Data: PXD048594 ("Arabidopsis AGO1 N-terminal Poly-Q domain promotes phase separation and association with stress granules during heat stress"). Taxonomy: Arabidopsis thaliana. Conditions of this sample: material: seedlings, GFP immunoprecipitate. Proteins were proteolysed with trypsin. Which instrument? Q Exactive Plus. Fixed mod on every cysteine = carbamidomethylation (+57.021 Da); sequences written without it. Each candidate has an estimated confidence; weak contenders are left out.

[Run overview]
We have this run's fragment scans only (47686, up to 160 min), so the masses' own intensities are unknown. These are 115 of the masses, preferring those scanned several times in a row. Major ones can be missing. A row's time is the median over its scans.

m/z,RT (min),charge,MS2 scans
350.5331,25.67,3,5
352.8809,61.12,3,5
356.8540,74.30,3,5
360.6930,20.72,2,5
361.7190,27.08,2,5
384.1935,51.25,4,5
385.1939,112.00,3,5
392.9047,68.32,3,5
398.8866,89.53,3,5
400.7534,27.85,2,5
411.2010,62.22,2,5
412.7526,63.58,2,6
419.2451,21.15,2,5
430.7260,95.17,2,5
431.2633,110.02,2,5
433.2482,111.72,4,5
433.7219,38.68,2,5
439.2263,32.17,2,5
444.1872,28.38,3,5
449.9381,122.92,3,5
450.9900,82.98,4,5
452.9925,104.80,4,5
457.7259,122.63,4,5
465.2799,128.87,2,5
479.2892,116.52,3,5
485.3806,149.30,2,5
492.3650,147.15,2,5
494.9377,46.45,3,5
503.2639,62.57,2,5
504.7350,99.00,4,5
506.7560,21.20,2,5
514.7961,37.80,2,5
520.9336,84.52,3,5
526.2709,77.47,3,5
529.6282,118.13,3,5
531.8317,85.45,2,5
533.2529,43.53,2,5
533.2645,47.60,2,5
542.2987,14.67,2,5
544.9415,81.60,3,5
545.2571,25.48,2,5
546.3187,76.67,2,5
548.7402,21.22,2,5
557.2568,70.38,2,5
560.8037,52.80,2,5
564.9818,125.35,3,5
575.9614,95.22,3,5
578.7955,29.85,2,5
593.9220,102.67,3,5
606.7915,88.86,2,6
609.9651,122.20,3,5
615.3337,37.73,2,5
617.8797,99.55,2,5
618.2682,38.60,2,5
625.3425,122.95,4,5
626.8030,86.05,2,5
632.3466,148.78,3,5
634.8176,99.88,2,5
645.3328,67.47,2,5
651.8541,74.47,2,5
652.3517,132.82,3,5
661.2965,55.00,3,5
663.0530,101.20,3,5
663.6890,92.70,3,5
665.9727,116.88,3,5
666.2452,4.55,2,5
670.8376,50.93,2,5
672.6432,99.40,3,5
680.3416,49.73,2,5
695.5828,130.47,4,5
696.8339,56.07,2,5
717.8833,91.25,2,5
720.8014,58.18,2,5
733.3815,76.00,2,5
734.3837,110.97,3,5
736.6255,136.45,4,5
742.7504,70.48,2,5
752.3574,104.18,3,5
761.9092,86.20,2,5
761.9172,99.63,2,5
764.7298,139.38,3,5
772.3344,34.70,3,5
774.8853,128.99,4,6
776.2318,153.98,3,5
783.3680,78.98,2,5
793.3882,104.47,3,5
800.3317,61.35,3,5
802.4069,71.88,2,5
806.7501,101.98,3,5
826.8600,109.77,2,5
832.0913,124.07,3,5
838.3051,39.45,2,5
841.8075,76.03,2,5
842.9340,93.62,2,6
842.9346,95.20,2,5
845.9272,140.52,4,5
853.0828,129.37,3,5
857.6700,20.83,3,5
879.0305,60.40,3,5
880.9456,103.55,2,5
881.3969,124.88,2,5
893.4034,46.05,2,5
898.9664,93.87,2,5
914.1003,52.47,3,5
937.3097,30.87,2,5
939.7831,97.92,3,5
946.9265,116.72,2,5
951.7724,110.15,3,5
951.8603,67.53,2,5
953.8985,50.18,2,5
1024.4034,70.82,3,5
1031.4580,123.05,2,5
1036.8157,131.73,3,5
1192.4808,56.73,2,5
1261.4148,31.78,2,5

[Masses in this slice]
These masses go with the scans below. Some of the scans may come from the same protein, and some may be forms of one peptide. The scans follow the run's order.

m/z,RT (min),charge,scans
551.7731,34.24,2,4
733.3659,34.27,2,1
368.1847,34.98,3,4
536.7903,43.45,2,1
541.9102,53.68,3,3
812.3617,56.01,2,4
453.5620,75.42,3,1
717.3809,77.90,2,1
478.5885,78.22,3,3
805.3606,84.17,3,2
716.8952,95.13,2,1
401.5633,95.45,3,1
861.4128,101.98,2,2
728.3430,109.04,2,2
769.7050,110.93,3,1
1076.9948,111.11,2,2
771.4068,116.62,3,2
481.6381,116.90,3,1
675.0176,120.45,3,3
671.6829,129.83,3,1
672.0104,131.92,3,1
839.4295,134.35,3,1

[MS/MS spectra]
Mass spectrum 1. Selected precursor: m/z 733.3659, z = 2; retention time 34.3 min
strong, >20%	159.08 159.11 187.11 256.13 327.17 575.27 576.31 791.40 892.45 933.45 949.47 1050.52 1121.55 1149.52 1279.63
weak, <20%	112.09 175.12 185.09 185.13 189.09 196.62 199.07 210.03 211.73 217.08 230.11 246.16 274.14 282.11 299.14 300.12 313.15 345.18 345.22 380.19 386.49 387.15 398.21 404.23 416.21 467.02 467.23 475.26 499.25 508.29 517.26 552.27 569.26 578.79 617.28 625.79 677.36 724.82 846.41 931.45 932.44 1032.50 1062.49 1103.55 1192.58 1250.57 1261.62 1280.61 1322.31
ID: SVSAATGTNTTATQR (0.99)
Protein: hypothetical protein (AT9943_LOCUS18356, A0A7G2FCF7)
Fragment annotation: {"112.09": "immonium R-NH3", "159.08": "int. SA", "159.11": "a2", "175.12": "y1", "187.11": "b2", "230.11": "int. TQ", "256.13": "b3-H2O", "274.14": "b3", "327.17": "b4-H2O", "345.18": "b4", "398.21": "b5-H2O", "404.23": "y3", "416.21": "b5", "475.26": "y4", "499.25": "b6-H2O", "517.26": "b6", "552.27": "y11-H2O++", "576.31": "y5", "677.36": "y6", "791.40": "y7", "892.45": "y8", "931.45": "y9-H2O", "932.44": "y9-NH3", "949.47": "y9", "1032.50": "y10-H2O", "1050.52": "y10", "1062.49": "b12", "1103.55": "y11-H2O", "1121.55": "y11", "1192.58": "y12", "1261.62": "y13-H2O", "1279.63": "y13"}

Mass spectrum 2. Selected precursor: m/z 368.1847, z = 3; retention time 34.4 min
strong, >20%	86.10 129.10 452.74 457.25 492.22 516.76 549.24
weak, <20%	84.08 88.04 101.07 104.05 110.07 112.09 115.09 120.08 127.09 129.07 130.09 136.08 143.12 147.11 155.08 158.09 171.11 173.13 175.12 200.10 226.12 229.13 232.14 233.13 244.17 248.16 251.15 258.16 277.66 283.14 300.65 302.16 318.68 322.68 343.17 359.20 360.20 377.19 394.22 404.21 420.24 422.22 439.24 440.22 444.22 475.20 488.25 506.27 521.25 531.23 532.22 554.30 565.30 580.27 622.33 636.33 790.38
ID: RGYDGPPQGR (0.99)
Protein: DNA/RNA-binding protein Alba-like domain-containing protein (AN1_LOCUS6637, A0A654EPD5)
Fragment annotation: {"88.04": "immonium D", "101.07": "immonium Q", "112.09": "immonium R-NH3", "127.09": "int. GP-CO", "136.08": "immonium Y", "155.08": "int. GP", "158.09": "y1-NH3", "175.12": "y1", "226.12": "int. PQ", "229.13": "y4++", "232.14": "y2", "277.66": "y5++", "283.14": "int. PQG", "343.17": "y3-NH3", "360.20": "y3", "377.19": "b3", "439.24": "y4-H2O", "440.22": "y4-NH3", "457.25": "y4", "475.20": "b4-NH3", "492.22": "b4", "521.25": "a5", "531.23": "b5-H2O", "549.24": "b5", "554.30": "y5"}

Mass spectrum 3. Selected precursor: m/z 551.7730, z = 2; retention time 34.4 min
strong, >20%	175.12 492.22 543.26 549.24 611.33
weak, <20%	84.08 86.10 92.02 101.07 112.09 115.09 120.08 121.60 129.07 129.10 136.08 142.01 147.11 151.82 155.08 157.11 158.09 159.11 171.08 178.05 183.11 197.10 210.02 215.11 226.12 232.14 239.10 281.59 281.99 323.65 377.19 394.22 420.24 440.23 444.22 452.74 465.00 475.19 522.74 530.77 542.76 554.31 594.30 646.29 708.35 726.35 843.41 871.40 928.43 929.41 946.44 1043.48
The same neutral mass as scan 2, at another charge and at about the same time. The peaks in common include scan 2's b3, b4, b5, y1, y2 and y5.
ID: RGYDGPPQGR (0.99)
Protein: DNA/RNA-binding protein Alba-like domain-containing protein (AN1_LOCUS6637, A0A654EPD5)
Fragment annotation: {"101.07": "immonium Q", "112.09": "immonium R-NH3", "136.08": "immonium Y", "155.08": "int. GP", "157.11": "y1-H2O", "158.09": "y1-NH3", "175.12": "y1", "197.10": "b2-NH3", "215.11": "y2-NH3", "226.12": "int. PQ", "232.14": "y2", "323.65": "b6++", "377.19": "b3", "440.23": "y4-NH3", "475.19": "b4-NH3", "492.22": "b4", "542.76": "prec-H2O++", "543.26": "prec-NH3++", "549.24": "b5", "554.31": "y5", "594.30": "y6-NH3", "611.33": "y6", "646.29": "b6", "708.35": "y7-H2O", "726.35": "y7", "843.41": "a8", "871.40": "b8", "928.43": "b9", "929.41": "y9-NH3", "946.44": "y9"}

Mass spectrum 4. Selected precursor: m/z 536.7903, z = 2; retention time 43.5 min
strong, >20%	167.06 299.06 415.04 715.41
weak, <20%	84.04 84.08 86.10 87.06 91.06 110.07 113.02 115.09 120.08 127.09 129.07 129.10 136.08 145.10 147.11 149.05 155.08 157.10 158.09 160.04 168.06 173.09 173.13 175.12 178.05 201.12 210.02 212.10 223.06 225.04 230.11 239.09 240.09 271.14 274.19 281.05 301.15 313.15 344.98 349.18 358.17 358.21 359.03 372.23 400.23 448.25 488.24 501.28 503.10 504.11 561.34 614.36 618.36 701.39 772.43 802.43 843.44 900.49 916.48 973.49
ID: VGNSPGIVSSR (0.99)
Protein: Geranylgeranyl transferase type-2 subunit alpha 1 (RGTA1, Q8VYB7)
Fragment annotation: {"86.10": "immonium L/I", "87.06": "immonium N", "129.10": "a2", "157.10": "b2", "158.09": "y1-NH3", "175.12": "y1", "271.14": "b3", "349.18": "y3", "358.17": "b4", "358.21": "y7++", "448.25": "y4", "561.34": "y5", "618.36": "y6", "715.41": "y7", "802.43": "y8", "916.48": "y9", "973.49": "y10"}

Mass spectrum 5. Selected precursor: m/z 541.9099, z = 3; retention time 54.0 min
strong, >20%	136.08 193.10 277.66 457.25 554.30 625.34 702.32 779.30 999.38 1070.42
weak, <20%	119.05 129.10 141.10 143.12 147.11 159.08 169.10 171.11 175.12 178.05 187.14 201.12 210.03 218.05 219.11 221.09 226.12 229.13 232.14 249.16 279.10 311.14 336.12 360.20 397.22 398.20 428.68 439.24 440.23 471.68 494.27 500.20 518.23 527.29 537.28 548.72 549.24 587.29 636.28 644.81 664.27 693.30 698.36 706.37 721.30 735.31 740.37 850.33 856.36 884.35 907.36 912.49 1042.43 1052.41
ID: GYDDRGGYDAPPQGR (0.99)
Protein: DNA/RNA-binding protein Alba-like domain-containing protein (AN1_LOCUS6637, A0A654EPD5)
Fragment annotation: {"136.08": "immonium Y", "141.10": "int. AP-CO", "169.10": "int. AP", "175.12": "y1", "193.10": "a2", "221.09": "b2", "226.12": "int. PQ", "229.13": "y4++", "232.14": "y2", "277.66": "y5++", "279.10": "int. YD", "336.12": "b3", "360.20": "y3", "439.24": "y4-H2O", "440.23": "y4-NH3", "457.25": "y4", "500.20": "b9++", "537.28": "y5-NH3", "554.30": "y5", "587.29": "y11++", "625.34": "y6", "644.81": "y12++", "664.27": "b6", "702.32": "y13++", "721.30": "b7", "740.37": "y7", "856.36": "a8", "884.35": "b8", "999.38": "b9", "1052.41": "b10-H2O", "1070.42": "b10"}

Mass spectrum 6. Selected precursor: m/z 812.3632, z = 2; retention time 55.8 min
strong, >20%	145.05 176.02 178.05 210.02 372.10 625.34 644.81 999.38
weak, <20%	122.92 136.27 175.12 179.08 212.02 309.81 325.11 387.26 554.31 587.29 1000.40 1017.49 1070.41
The same neutral mass as scan 5, in a different charge state, but 2 min later. Shared peaks include scan 5's b9, b10, y1, y5, y6, y11++ and y12++.
ID: GYDDRGGYDAPPQGR (0.90)
Protein: DNA/RNA-binding protein Alba-like domain-containing protein (AN1_LOCUS6637, A0A654EPD5)
Fragment annotation: {"175.12": "y1", "554.31": "y5", "587.29": "y11++", "625.34": "y6", "644.81": "y12++", "999.38": "b9", "1017.49": "y10", "1070.41": "b10"}

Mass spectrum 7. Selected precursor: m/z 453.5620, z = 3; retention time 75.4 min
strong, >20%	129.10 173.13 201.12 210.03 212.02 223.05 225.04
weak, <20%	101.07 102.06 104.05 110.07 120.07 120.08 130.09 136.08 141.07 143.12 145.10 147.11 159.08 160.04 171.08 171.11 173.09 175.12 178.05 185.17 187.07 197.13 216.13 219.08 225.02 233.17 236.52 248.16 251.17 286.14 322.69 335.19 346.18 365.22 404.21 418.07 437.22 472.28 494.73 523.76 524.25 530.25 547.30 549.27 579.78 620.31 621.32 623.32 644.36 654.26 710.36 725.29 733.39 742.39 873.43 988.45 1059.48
ID: SLVADMGNHVSKT (0.99)
Protein: Bet v I/Major latex protein domain-containing protein (At4g23680, A0A178V4S8)
Fragment annotation: {"102.06": "y1-H2O", "104.05": "immonium M", "110.07": "immonium H", "120.07": "y1", "173.13": "a2", "201.12": "b2", "248.16": "y2", "286.14": "int. VAD", "335.19": "y3", "437.22": "y8++", "494.73": "y9++", "530.25": "y10++", "579.78": "y11++", "620.31": "b12++", "742.39": "y7", "873.43": "y8", "988.45": "y9", "1059.48": "y10"}

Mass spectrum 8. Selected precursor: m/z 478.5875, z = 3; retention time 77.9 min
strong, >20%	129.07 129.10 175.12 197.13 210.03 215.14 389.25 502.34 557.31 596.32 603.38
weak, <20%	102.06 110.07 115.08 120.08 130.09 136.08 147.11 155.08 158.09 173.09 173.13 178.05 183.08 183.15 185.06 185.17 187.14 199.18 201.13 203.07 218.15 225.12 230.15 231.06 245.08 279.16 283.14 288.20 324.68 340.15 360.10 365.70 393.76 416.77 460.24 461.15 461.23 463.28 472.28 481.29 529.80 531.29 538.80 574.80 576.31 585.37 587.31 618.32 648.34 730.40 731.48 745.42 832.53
ID: EIDDETKTLTLR (0.99)
Protein: Bet v I/Major latex protein domain-containing protein (At4g23680, A0A178V4S8)
Fragment annotation: {"102.06": "a1", "158.09": "y1-NH3", "175.12": "y1", "215.14": "a2", "225.12": "b2-H2O", "288.20": "y2", "340.15": "b3-H2O", "360.10": "int. DDE", "389.25": "y3", "416.77": "y7++", "460.24": "int. ETKT", "461.15": "int. DDET", "472.28": "y8-H2O++", "481.29": "y8++", "502.34": "y4", "529.80": "y9-H2O++", "538.80": "y9++", "585.37": "y5-H2O", "587.31": "y10-H2O++", "596.32": "y10++", "603.38": "y5", "731.48": "y6", "832.53": "y7"}

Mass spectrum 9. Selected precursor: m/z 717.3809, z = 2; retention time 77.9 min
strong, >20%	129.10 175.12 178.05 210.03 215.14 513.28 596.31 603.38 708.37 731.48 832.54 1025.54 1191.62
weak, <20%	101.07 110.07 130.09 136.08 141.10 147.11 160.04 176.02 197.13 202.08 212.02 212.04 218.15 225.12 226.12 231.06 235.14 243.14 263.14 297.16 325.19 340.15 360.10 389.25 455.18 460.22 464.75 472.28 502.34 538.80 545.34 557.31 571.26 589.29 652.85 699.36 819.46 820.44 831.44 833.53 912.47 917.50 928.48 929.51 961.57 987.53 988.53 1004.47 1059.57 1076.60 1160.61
The same neutral mass as scan 8, in a different charge state and at about the same time. Recurring here: that scan's y1, y3, y4, y5, y6, y9++ and y10++.
ID: EIDDETKTLTLR (0.99)
Protein: Bet v I/Major latex protein domain-containing protein (At4g23680, A0A178V4S8)
Fragment annotation: {"175.12": "y1", "215.14": "a2", "225.12": "b2-H2O", "243.14": "b2", "340.15": "b3-H2O", "360.10": "int. DDE", "389.25": "y3", "455.18": "b4-H2O", "472.28": "y8-H2O++", "502.34": "y4", "538.80": "y9++", "596.31": "y10++", "603.38": "y5", "652.85": "y11++", "708.37": "prec-H2O++", "731.48": "y6", "961.57": "y8", "1059.57": "y9-NH3", "1076.60": "y9", "1191.62": "y10"}

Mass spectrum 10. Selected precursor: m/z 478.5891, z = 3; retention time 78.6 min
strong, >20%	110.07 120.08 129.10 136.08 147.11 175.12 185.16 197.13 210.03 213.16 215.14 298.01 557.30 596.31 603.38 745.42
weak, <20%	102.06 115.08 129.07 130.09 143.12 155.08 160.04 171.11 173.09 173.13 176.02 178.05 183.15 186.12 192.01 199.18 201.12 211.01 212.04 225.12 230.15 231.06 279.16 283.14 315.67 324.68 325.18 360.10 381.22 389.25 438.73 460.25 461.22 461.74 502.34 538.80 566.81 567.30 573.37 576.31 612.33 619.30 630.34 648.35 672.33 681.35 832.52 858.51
Same neutral mass as scan 9, at another charge. The peaks in common include scan 9's y1, y3, y4, y5, y9++ and y10++.
ID: EIDDETKTLTLR (0.99)
Protein: Bet v I/Major latex protein domain-containing protein (At4g23680, A0A178V4S8)
Fragment annotation: {"102.06": "a1", "175.12": "y1", "186.12": "y3-H2O++", "215.14": "a2", "225.12": "b2-H2O", "389.25": "y3", "502.34": "y4", "538.80": "y9++", "596.31": "y10++", "603.38": "y5", "832.52": "y7"}

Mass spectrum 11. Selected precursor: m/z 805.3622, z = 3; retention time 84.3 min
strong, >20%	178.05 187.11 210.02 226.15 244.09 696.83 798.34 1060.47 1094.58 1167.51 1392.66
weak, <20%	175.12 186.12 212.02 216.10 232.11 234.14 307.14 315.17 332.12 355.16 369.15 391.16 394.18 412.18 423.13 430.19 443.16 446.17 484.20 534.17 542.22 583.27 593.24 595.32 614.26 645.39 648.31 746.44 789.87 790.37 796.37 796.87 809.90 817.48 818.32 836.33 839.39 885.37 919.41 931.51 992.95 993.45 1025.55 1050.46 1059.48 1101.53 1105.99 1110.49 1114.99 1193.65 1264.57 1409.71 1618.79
ID: SVQDFCVADPKGPQSPSGYSCK (0.99)
Protein: Germin-like protein subfamily 3 member 3 (GER3, P94072)
Fragment annotation: {"186.12": "int. KG", "187.11": "b2", "216.10": "int. QS", "226.15": "int. PK", "244.09": "int. QD", "307.14": "y2", "315.17": "b3", "394.18": "y3", "412.18": "b4-H2O", "423.13": "int. DFC", "430.19": "b4", "446.17": "int. CVAD", "595.32": "int. PKGPQS", "614.26": "y5", "648.31": "y12++", "696.83": "y13++", "789.87": "y15++", "790.37": "y15++ 13C", "798.34": "y7", "839.39": "y16++", "885.37": "y8", "919.41": "y17++", "992.95": "y18++", "993.45": "y18++ 13C", "1050.46": "y19++", "1105.99": "y20-NH3++", "1110.49": "y10", "1167.51": "y11", "1392.66": "y13"}

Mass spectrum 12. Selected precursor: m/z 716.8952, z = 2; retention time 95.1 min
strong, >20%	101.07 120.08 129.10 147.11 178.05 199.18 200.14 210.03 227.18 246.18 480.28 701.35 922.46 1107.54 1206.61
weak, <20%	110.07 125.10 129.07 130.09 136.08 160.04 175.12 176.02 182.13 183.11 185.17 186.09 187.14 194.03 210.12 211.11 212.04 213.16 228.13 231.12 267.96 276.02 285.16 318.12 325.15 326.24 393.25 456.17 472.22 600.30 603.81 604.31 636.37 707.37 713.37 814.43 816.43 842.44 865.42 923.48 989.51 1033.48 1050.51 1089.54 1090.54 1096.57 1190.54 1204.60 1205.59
ID: ILVGQGNDGVSFVK (0.99)
Protein: Jacalin-related lectin 22 (JAL22, O80950)
Fragment annotation: {"101.07": "immonium Q", "120.08": "immonium F", "129.10": "y1-H2O", "130.09": "y1-NH3", "147.11": "y1", "185.17": "int. LV-CO", "186.09": "int. GQ", "199.18": "a2", "213.16": "int. LV", "227.18": "b2", "246.18": "y2", "285.16": "int. VGQ", "326.24": "b3", "393.25": "y3", "480.28": "y4", "603.81": "y12++", "604.31": "y12++ 13C", "636.37": "y6", "922.46": "y9", "1089.54": "y11-H2O", "1107.54": "y11", "1206.61": "y12"}

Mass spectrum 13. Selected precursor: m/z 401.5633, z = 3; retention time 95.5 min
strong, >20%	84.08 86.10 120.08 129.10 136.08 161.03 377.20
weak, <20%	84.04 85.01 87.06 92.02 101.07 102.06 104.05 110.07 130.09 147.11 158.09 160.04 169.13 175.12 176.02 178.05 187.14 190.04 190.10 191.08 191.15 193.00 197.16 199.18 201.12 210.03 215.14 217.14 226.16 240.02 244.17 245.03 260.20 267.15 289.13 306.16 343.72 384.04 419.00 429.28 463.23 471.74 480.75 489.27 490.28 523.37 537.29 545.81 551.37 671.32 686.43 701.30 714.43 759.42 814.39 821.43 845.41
ID: KLSNPMRDIK isolated at M+1 (0.80)
Protein: Large ribosomal subunit protein uL5z (RPL11A, P42795) (or a close relative), if the peptide is right
Fragment annotation: {"84.08": "immonium K-NH3", "86.10": "immonium L/I", "87.06": "immonium N", "104.05": "immonium M", "129.10": "y1-H2O", "130.09": "y1-NH3", "147.11": "y1", "260.20": "y2", "463.23": "b8-NH3++", "471.74": "b8++", "480.75": "y8++", "537.29": "y9++", "759.42": "y6"}

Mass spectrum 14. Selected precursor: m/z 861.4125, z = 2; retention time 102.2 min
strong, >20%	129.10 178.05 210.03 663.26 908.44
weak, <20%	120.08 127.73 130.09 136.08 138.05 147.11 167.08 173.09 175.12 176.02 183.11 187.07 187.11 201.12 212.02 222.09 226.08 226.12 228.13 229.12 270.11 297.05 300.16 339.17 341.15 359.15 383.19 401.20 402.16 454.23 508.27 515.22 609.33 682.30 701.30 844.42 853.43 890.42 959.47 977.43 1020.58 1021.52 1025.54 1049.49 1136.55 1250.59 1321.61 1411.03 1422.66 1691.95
ID: LDATANDIPSDTFDVK (0.99)
Protein: Protein disulfide isomerase-like 1-2 (PDIL1-2, Q9SRG3)
Fragment annotation: {"120.08": "immonium F", "129.10": "y1-H2O", "130.09": "y1-NH3", "147.11": "y1", "173.09": "int. AT", "187.07": "int. DA", "201.12": "a2", "229.12": "b2", "300.16": "b3", "359.15": "int. DATA", "383.19": "b4-H2O", "401.20": "b4", "402.16": "int. TAND", "454.23": "b5-H2O", "508.27": "y4", "609.33": "y5", "663.26": "int. PSDTFD", "701.30": "b7", "890.42": "y8-H2O", "908.44": "y8", "1021.52": "y9", "1136.55": "y10", "1250.59": "y11", "1321.61": "y12", "1422.66": "y13"}

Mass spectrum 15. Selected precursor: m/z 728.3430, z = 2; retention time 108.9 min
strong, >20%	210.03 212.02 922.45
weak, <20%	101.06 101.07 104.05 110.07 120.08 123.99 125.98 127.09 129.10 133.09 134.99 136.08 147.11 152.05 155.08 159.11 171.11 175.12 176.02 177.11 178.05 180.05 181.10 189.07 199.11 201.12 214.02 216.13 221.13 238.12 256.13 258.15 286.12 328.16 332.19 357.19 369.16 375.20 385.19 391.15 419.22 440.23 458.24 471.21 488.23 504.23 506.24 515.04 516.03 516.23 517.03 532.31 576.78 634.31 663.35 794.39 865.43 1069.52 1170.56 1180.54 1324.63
ID: MGPTFGAMMISGQK (0.99)
Protein: Thiamine thiazole synthase, chloroplastic (THI1, Q38814)
Fragment annotation: {"101.07": "immonium Q", "104.05": "immonium M", "120.08": "immonium F", "129.10": "y1-H2O", "147.11": "y1", "189.07": "b2", "238.12": "int. GPT-H2O", "256.13": "int. GPT", "258.15": "y2-NH3", "286.12": "b3", "332.19": "y3", "369.16": "b4-H2O", "391.15": "int. GAMM", "419.22": "y4", "516.23": "b5-H2O", "532.31": "y5", "576.78": "y11-H2O++", "634.31": "y12++", "663.35": "y6", "794.39": "y7", "865.43": "y8", "922.45": "y9", "1069.52": "y10", "1170.56": "y11", "1324.63": "y13"}

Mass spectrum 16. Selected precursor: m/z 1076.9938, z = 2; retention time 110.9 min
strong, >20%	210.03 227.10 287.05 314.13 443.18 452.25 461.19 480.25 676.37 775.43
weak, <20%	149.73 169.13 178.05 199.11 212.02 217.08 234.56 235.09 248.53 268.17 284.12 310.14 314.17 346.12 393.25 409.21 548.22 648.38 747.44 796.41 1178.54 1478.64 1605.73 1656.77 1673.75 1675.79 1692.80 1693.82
ID: APDPVPVVGTNLDQDSSPESE (0.90)
Protein: hypothetical protein (AT9943_LOCUS18356, A0A7G2FCF7)
Fragment annotation: {"199.11": "int. PE-CO", "217.08": "y2-H2O", "227.10": "int. PE", "235.09": "y2", "284.12": "b3", "314.13": "int. SPE", "346.12": "y3-H2O", "393.25": "int. PVPV", "409.21": "int. PDPV", "443.18": "y4-H2O", "452.25": "a5", "461.19": "y4", "480.25": "b5", "548.22": "y5", "676.37": "b7", "747.44": "a8", "775.43": "b8", "1673.75": "y16", "1675.79": "b17-NH3", "1692.80": "b17", "1693.82": "b17 13C"}

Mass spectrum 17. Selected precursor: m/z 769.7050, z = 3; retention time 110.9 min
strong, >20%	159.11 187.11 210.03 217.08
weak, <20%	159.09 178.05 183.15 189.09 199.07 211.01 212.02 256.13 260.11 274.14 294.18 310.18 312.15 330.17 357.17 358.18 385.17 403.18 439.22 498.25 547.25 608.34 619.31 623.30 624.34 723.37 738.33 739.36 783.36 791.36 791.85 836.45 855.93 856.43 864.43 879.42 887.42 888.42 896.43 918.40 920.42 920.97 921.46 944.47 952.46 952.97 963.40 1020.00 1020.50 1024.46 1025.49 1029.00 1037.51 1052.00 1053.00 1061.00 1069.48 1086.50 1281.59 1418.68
ID: no peptide assigned

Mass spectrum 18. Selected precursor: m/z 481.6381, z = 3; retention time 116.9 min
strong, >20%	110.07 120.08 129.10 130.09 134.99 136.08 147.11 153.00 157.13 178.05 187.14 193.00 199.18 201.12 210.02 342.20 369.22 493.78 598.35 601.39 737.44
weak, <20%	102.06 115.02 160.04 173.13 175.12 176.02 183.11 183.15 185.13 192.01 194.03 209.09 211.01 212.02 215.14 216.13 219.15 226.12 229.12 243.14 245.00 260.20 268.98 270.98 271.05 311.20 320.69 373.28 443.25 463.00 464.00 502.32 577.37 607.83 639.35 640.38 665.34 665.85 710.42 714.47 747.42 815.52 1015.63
ID: AINKTVTIVELIK isolated at M+1 (0.99)
Protein: DNA/RNA-binding protein Alba-like domain-containing protein (AN1_LOCUS6637, A0A654EPD5)
Fragment annotation: {"102.06": "immonium E", "129.10": "y1-H2O", "130.09": "y1-NH3", "147.11": "y1", "157.13": "a2", "185.13": "b2", "187.14": "y3++", "260.20": "y2", "342.20": "int. IVE", "373.28": "y3", "443.25": "int. TIVE", "502.32": "y4", "601.39": "y5", "710.42": "b7-H2O", "714.47": "y6", "815.52": "y7", "1015.63": "y9"}

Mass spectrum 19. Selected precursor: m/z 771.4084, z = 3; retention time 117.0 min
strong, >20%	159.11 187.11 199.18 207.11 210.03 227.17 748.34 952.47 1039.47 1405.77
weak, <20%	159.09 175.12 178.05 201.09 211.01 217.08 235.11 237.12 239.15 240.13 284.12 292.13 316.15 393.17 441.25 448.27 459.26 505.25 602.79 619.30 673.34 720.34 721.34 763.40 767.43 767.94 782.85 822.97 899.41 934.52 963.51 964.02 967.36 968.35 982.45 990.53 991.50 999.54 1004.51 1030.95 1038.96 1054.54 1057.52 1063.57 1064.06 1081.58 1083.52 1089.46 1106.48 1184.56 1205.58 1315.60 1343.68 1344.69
ID: SVEATYQKPNIFSNTAITSLK (0.90)
Protein: Jacalin-related lectin 22 (JAL22, O80950)
Fragment annotation: {"159.11": "a2", "187.11": "b2", "316.15": "b3", "393.17": "int. TYQ", "448.27": "y4", "767.43": "y14++", "767.94": "y14++ 13C", "934.52": "y9", "963.51": "y17++", "990.53": "y18-NH3++", "1004.51": "b9", "1054.54": "y19-H2O++", "1063.57": "y19++", "1064.06": "y19++ 13C", "1081.58": "y10", "1405.77": "y13"}

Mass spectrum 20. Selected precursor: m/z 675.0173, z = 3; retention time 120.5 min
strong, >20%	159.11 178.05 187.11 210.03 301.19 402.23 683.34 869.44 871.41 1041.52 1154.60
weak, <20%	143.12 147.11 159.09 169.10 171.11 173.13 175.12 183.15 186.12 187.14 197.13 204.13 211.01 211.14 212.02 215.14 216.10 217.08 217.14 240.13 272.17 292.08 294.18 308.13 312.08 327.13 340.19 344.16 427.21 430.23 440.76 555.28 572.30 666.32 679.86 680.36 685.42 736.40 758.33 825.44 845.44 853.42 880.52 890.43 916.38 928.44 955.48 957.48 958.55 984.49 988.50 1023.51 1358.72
ID: IGYSMITDAEEKGLITPGK (0.99)
Protein: Cysteine synthase, chloroplastic/chromoplastic (OASB, P47999)
Fragment annotation: {"143.12": "a2", "147.11": "y1", "171.11": "b2", "186.12": "y2-H2O", "187.11": "y2-NH3", "204.13": "y2", "301.19": "y3", "308.13": "int. GYS", "402.23": "y4", "679.86": "y13++", "685.42": "y7", "736.40": "y14++", "845.44": "y16++", "853.42": "b16-NH3++", "955.48": "y18++", "1358.72": "y13"}

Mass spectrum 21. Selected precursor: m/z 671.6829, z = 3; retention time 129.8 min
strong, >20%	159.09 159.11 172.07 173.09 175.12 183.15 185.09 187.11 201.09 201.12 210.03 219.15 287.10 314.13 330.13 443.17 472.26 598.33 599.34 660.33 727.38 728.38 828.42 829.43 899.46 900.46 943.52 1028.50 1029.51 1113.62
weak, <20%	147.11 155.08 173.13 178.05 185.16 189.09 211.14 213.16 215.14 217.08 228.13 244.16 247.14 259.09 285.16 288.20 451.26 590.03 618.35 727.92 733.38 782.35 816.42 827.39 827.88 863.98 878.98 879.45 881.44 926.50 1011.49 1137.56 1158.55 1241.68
ID: NGDWSIVQGLPIDEVSRK (0.90)
Protein: Malate dehydrogenase 1, cytoplasmic (MDH1, P93819)
Fragment annotation: {"147.11": "y1", "159.09": "immonium W", "172.07": "b2", "285.16": "int. VQG", "287.10": "b3", "472.26": "y8++", "618.35": "y5", "733.38": "y6", "863.98": "y15++", "943.52": "y8", "1113.62": "y10", "1241.68": "y11"}

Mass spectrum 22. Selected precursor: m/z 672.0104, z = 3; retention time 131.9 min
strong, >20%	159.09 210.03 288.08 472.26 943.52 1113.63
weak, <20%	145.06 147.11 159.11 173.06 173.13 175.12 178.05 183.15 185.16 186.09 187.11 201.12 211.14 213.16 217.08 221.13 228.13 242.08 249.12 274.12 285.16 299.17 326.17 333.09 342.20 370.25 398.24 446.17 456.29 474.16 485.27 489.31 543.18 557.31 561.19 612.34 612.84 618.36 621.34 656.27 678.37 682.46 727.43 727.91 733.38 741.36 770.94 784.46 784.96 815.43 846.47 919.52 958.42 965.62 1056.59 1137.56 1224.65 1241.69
Against scan 21, this peptide measures about 0.98 Da heavier. Shared peaks include scan 21's y1, y5, y6, y8, y8++, y10 and y11. Shifted by that mass: scan 21's b2 to 173.06, b3 to 288.08.
ID: N(deam)GDWSIVQGLPIDEVSRK (0.98)
Protein: Malate dehydrogenase 1, cytoplasmic (MDH1, P93819)
Fragment annotation: {"145.06": "a2", "147.11": "y1", "159.09": "immonium W", "159.11": "int. VS-CO", "173.06": "b2", "173.13": "int. SI-CO", "183.15": "int. LP-CO", "185.16": "int. IV-CO", "186.09": "int. QG", "187.11": "int. VS", "201.12": "int. SI", "211.14": "int. LP", "213.16": "int. IV", "228.13": "int. VQ", "274.12": "int. WS", "285.16": "int. VQG", "288.08": "b3", "299.17": "int. QGL", "326.17": "int. PID", "398.24": "int. IVQG", "446.17": "a4", "472.26": "y8++", "474.16": "b4", "489.31": "y4", "543.18": "b5-H2O", "557.31": "y10++", "561.19": "b5", "612.34": "y11-H2O++", "612.84": "y11-NH3++", "618.36": "y5", "621.34": "y11++", "656.27": "b6-H2O", "727.43": "y13++", "733.38": "y6", "770.94": "y14++", "846.47": "y7", "943.52": "y8", "958.42": "b9", "1113.63": "y10", "1224.65": "y11-NH3", "1241.69": "y11"}

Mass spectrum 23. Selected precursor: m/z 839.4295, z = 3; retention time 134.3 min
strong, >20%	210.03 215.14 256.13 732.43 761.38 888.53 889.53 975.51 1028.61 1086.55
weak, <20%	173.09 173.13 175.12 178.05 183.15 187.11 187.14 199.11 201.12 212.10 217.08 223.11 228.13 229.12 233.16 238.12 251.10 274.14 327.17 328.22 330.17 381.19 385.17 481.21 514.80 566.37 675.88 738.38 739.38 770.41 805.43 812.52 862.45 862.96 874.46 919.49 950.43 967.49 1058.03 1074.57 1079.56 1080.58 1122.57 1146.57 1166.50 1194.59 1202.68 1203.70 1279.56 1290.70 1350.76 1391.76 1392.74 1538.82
ID: ATTAGYDLNAFTFDPIKESIVSR (0.99)
Protein: Thiamine thiazole synthase, chloroplastic (THI1, Q38814)
Fragment annotation: {"173.09": "b2", "175.12": "y1", "256.13": "b3-H2O", "274.14": "b3", "327.17": "b4-H2O", "514.80": "y9++", "805.43": "y14++", "862.45": "y15++", "862.96": "y15++ 13C", "967.49": "y17-H2O++", "1028.61": "y9", "1058.03": "y18++", "1086.55": "y19++", "1290.70": "y11", "1391.76": "y12", "1538.82": "y13"}

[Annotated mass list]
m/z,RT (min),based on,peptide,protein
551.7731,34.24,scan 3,RGYDGPPQGR,DNA/RNA-binding protein Alba-like domain-containing protein (A0A654EPD5)
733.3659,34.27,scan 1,SVSAATGTNTTATQR,hypothetical protein (A0A7G2FCF7)
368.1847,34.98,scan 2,RGYDGPPQGR,DNA/RNA-binding protein Alba-like domain-containing protein (A0A654EPD5)
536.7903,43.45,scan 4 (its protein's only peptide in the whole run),VGNSPGIVSSR,RGTA1 (rests on one peptide)
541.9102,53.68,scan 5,GYDDRGGYDAPPQGR,DNA/RNA-binding protein Alba-like domain-containing protein (A0A654EPD5)
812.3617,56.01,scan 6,GYDDRGGYDAPPQGR,DNA/RNA-binding protein Alba-like domain-containing protein (A0A654EPD5)
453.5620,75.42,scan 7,SLVADMGNHVSKT,Bet v I/Major latex protein domain-containing protein (A0A178V4S8)
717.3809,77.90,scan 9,EIDDETKTLTLR,Bet v I/Major latex protein domain-containing protein (A0A178V4S8)
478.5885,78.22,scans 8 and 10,EIDDETKTLTLR,Bet v I/Major latex protein domain-containing protein (A0A178V4S8)
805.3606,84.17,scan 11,SVQDFCVADPKGPQSPSGYSCK,GER3
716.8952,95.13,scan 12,ILVGQGNDGVSFVK,JAL22
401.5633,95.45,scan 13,KLSNPMRDIK isolated at M+1 (uncertain),"RPL11A (or a close relative), if the peptide is right"
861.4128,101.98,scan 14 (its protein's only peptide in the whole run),LDATANDIPSDTFDVK,PDIL1-2 (rests on one peptide)
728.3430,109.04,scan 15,MGPTFGAMMISGQK,THI1
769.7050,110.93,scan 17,no label,-
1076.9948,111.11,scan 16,APDPVPVVGTNLDQDSSPESE,hypothetical protein (A0A7G2FCF7)
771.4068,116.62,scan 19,SVEATYQKPNIFSNTAITSLK,JAL22
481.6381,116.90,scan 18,AINKTVTIVELIK isolated at M+1,DNA/RNA-binding protein Alba-like domain-containing protein (A0A654EPD5)
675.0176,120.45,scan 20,IGYSMITDAEEKGLITPGK,OASB
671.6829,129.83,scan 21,NGDWSIVQGLPIDEVSRK,MDH1
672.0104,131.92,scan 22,N(deam)GDWSIVQGLPIDEVSRK,MDH1
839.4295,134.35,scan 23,ATTAGYDLNAFTFDPIKESIVSR,THI1

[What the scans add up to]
- Scans 1 and 16: 2 peptides of hypothetical protein (AT9943_LOCUS18356, A0A7G2FCF7). These scans cover residues 407-421 and 783-803 of its 803 residues.
- Scans 2, 3, 5, 6 and 18: 3 peptides of DNA/RNA-binding protein Alba-like domain-containing protein (AN1_LOCUS6637, A0A654EPD5). These scans cover residues 56-68, 233-247 and 266-275 of its 350 residues.
- Scans 7, 8, 9 and 10: 2 peptides of Bet v I/Major latex protein domain-containing protein (At4g23680, A0A178V4S8). These scans cover residues 74-85 and 139-151 of its 151 residues.
- Scans 12 and 19: 2 peptides of Jacalin-related lectin 22 (JAL22, O80950). These scans cover residues 233-253 and 336-349 of its 458 residues.
- Scans 15 and 23: 2 peptides of Thiamine thiazole synthase, chloroplastic (THI1, Q38814). These scans cover residues 46-68 and 296-309 of its 349 residues.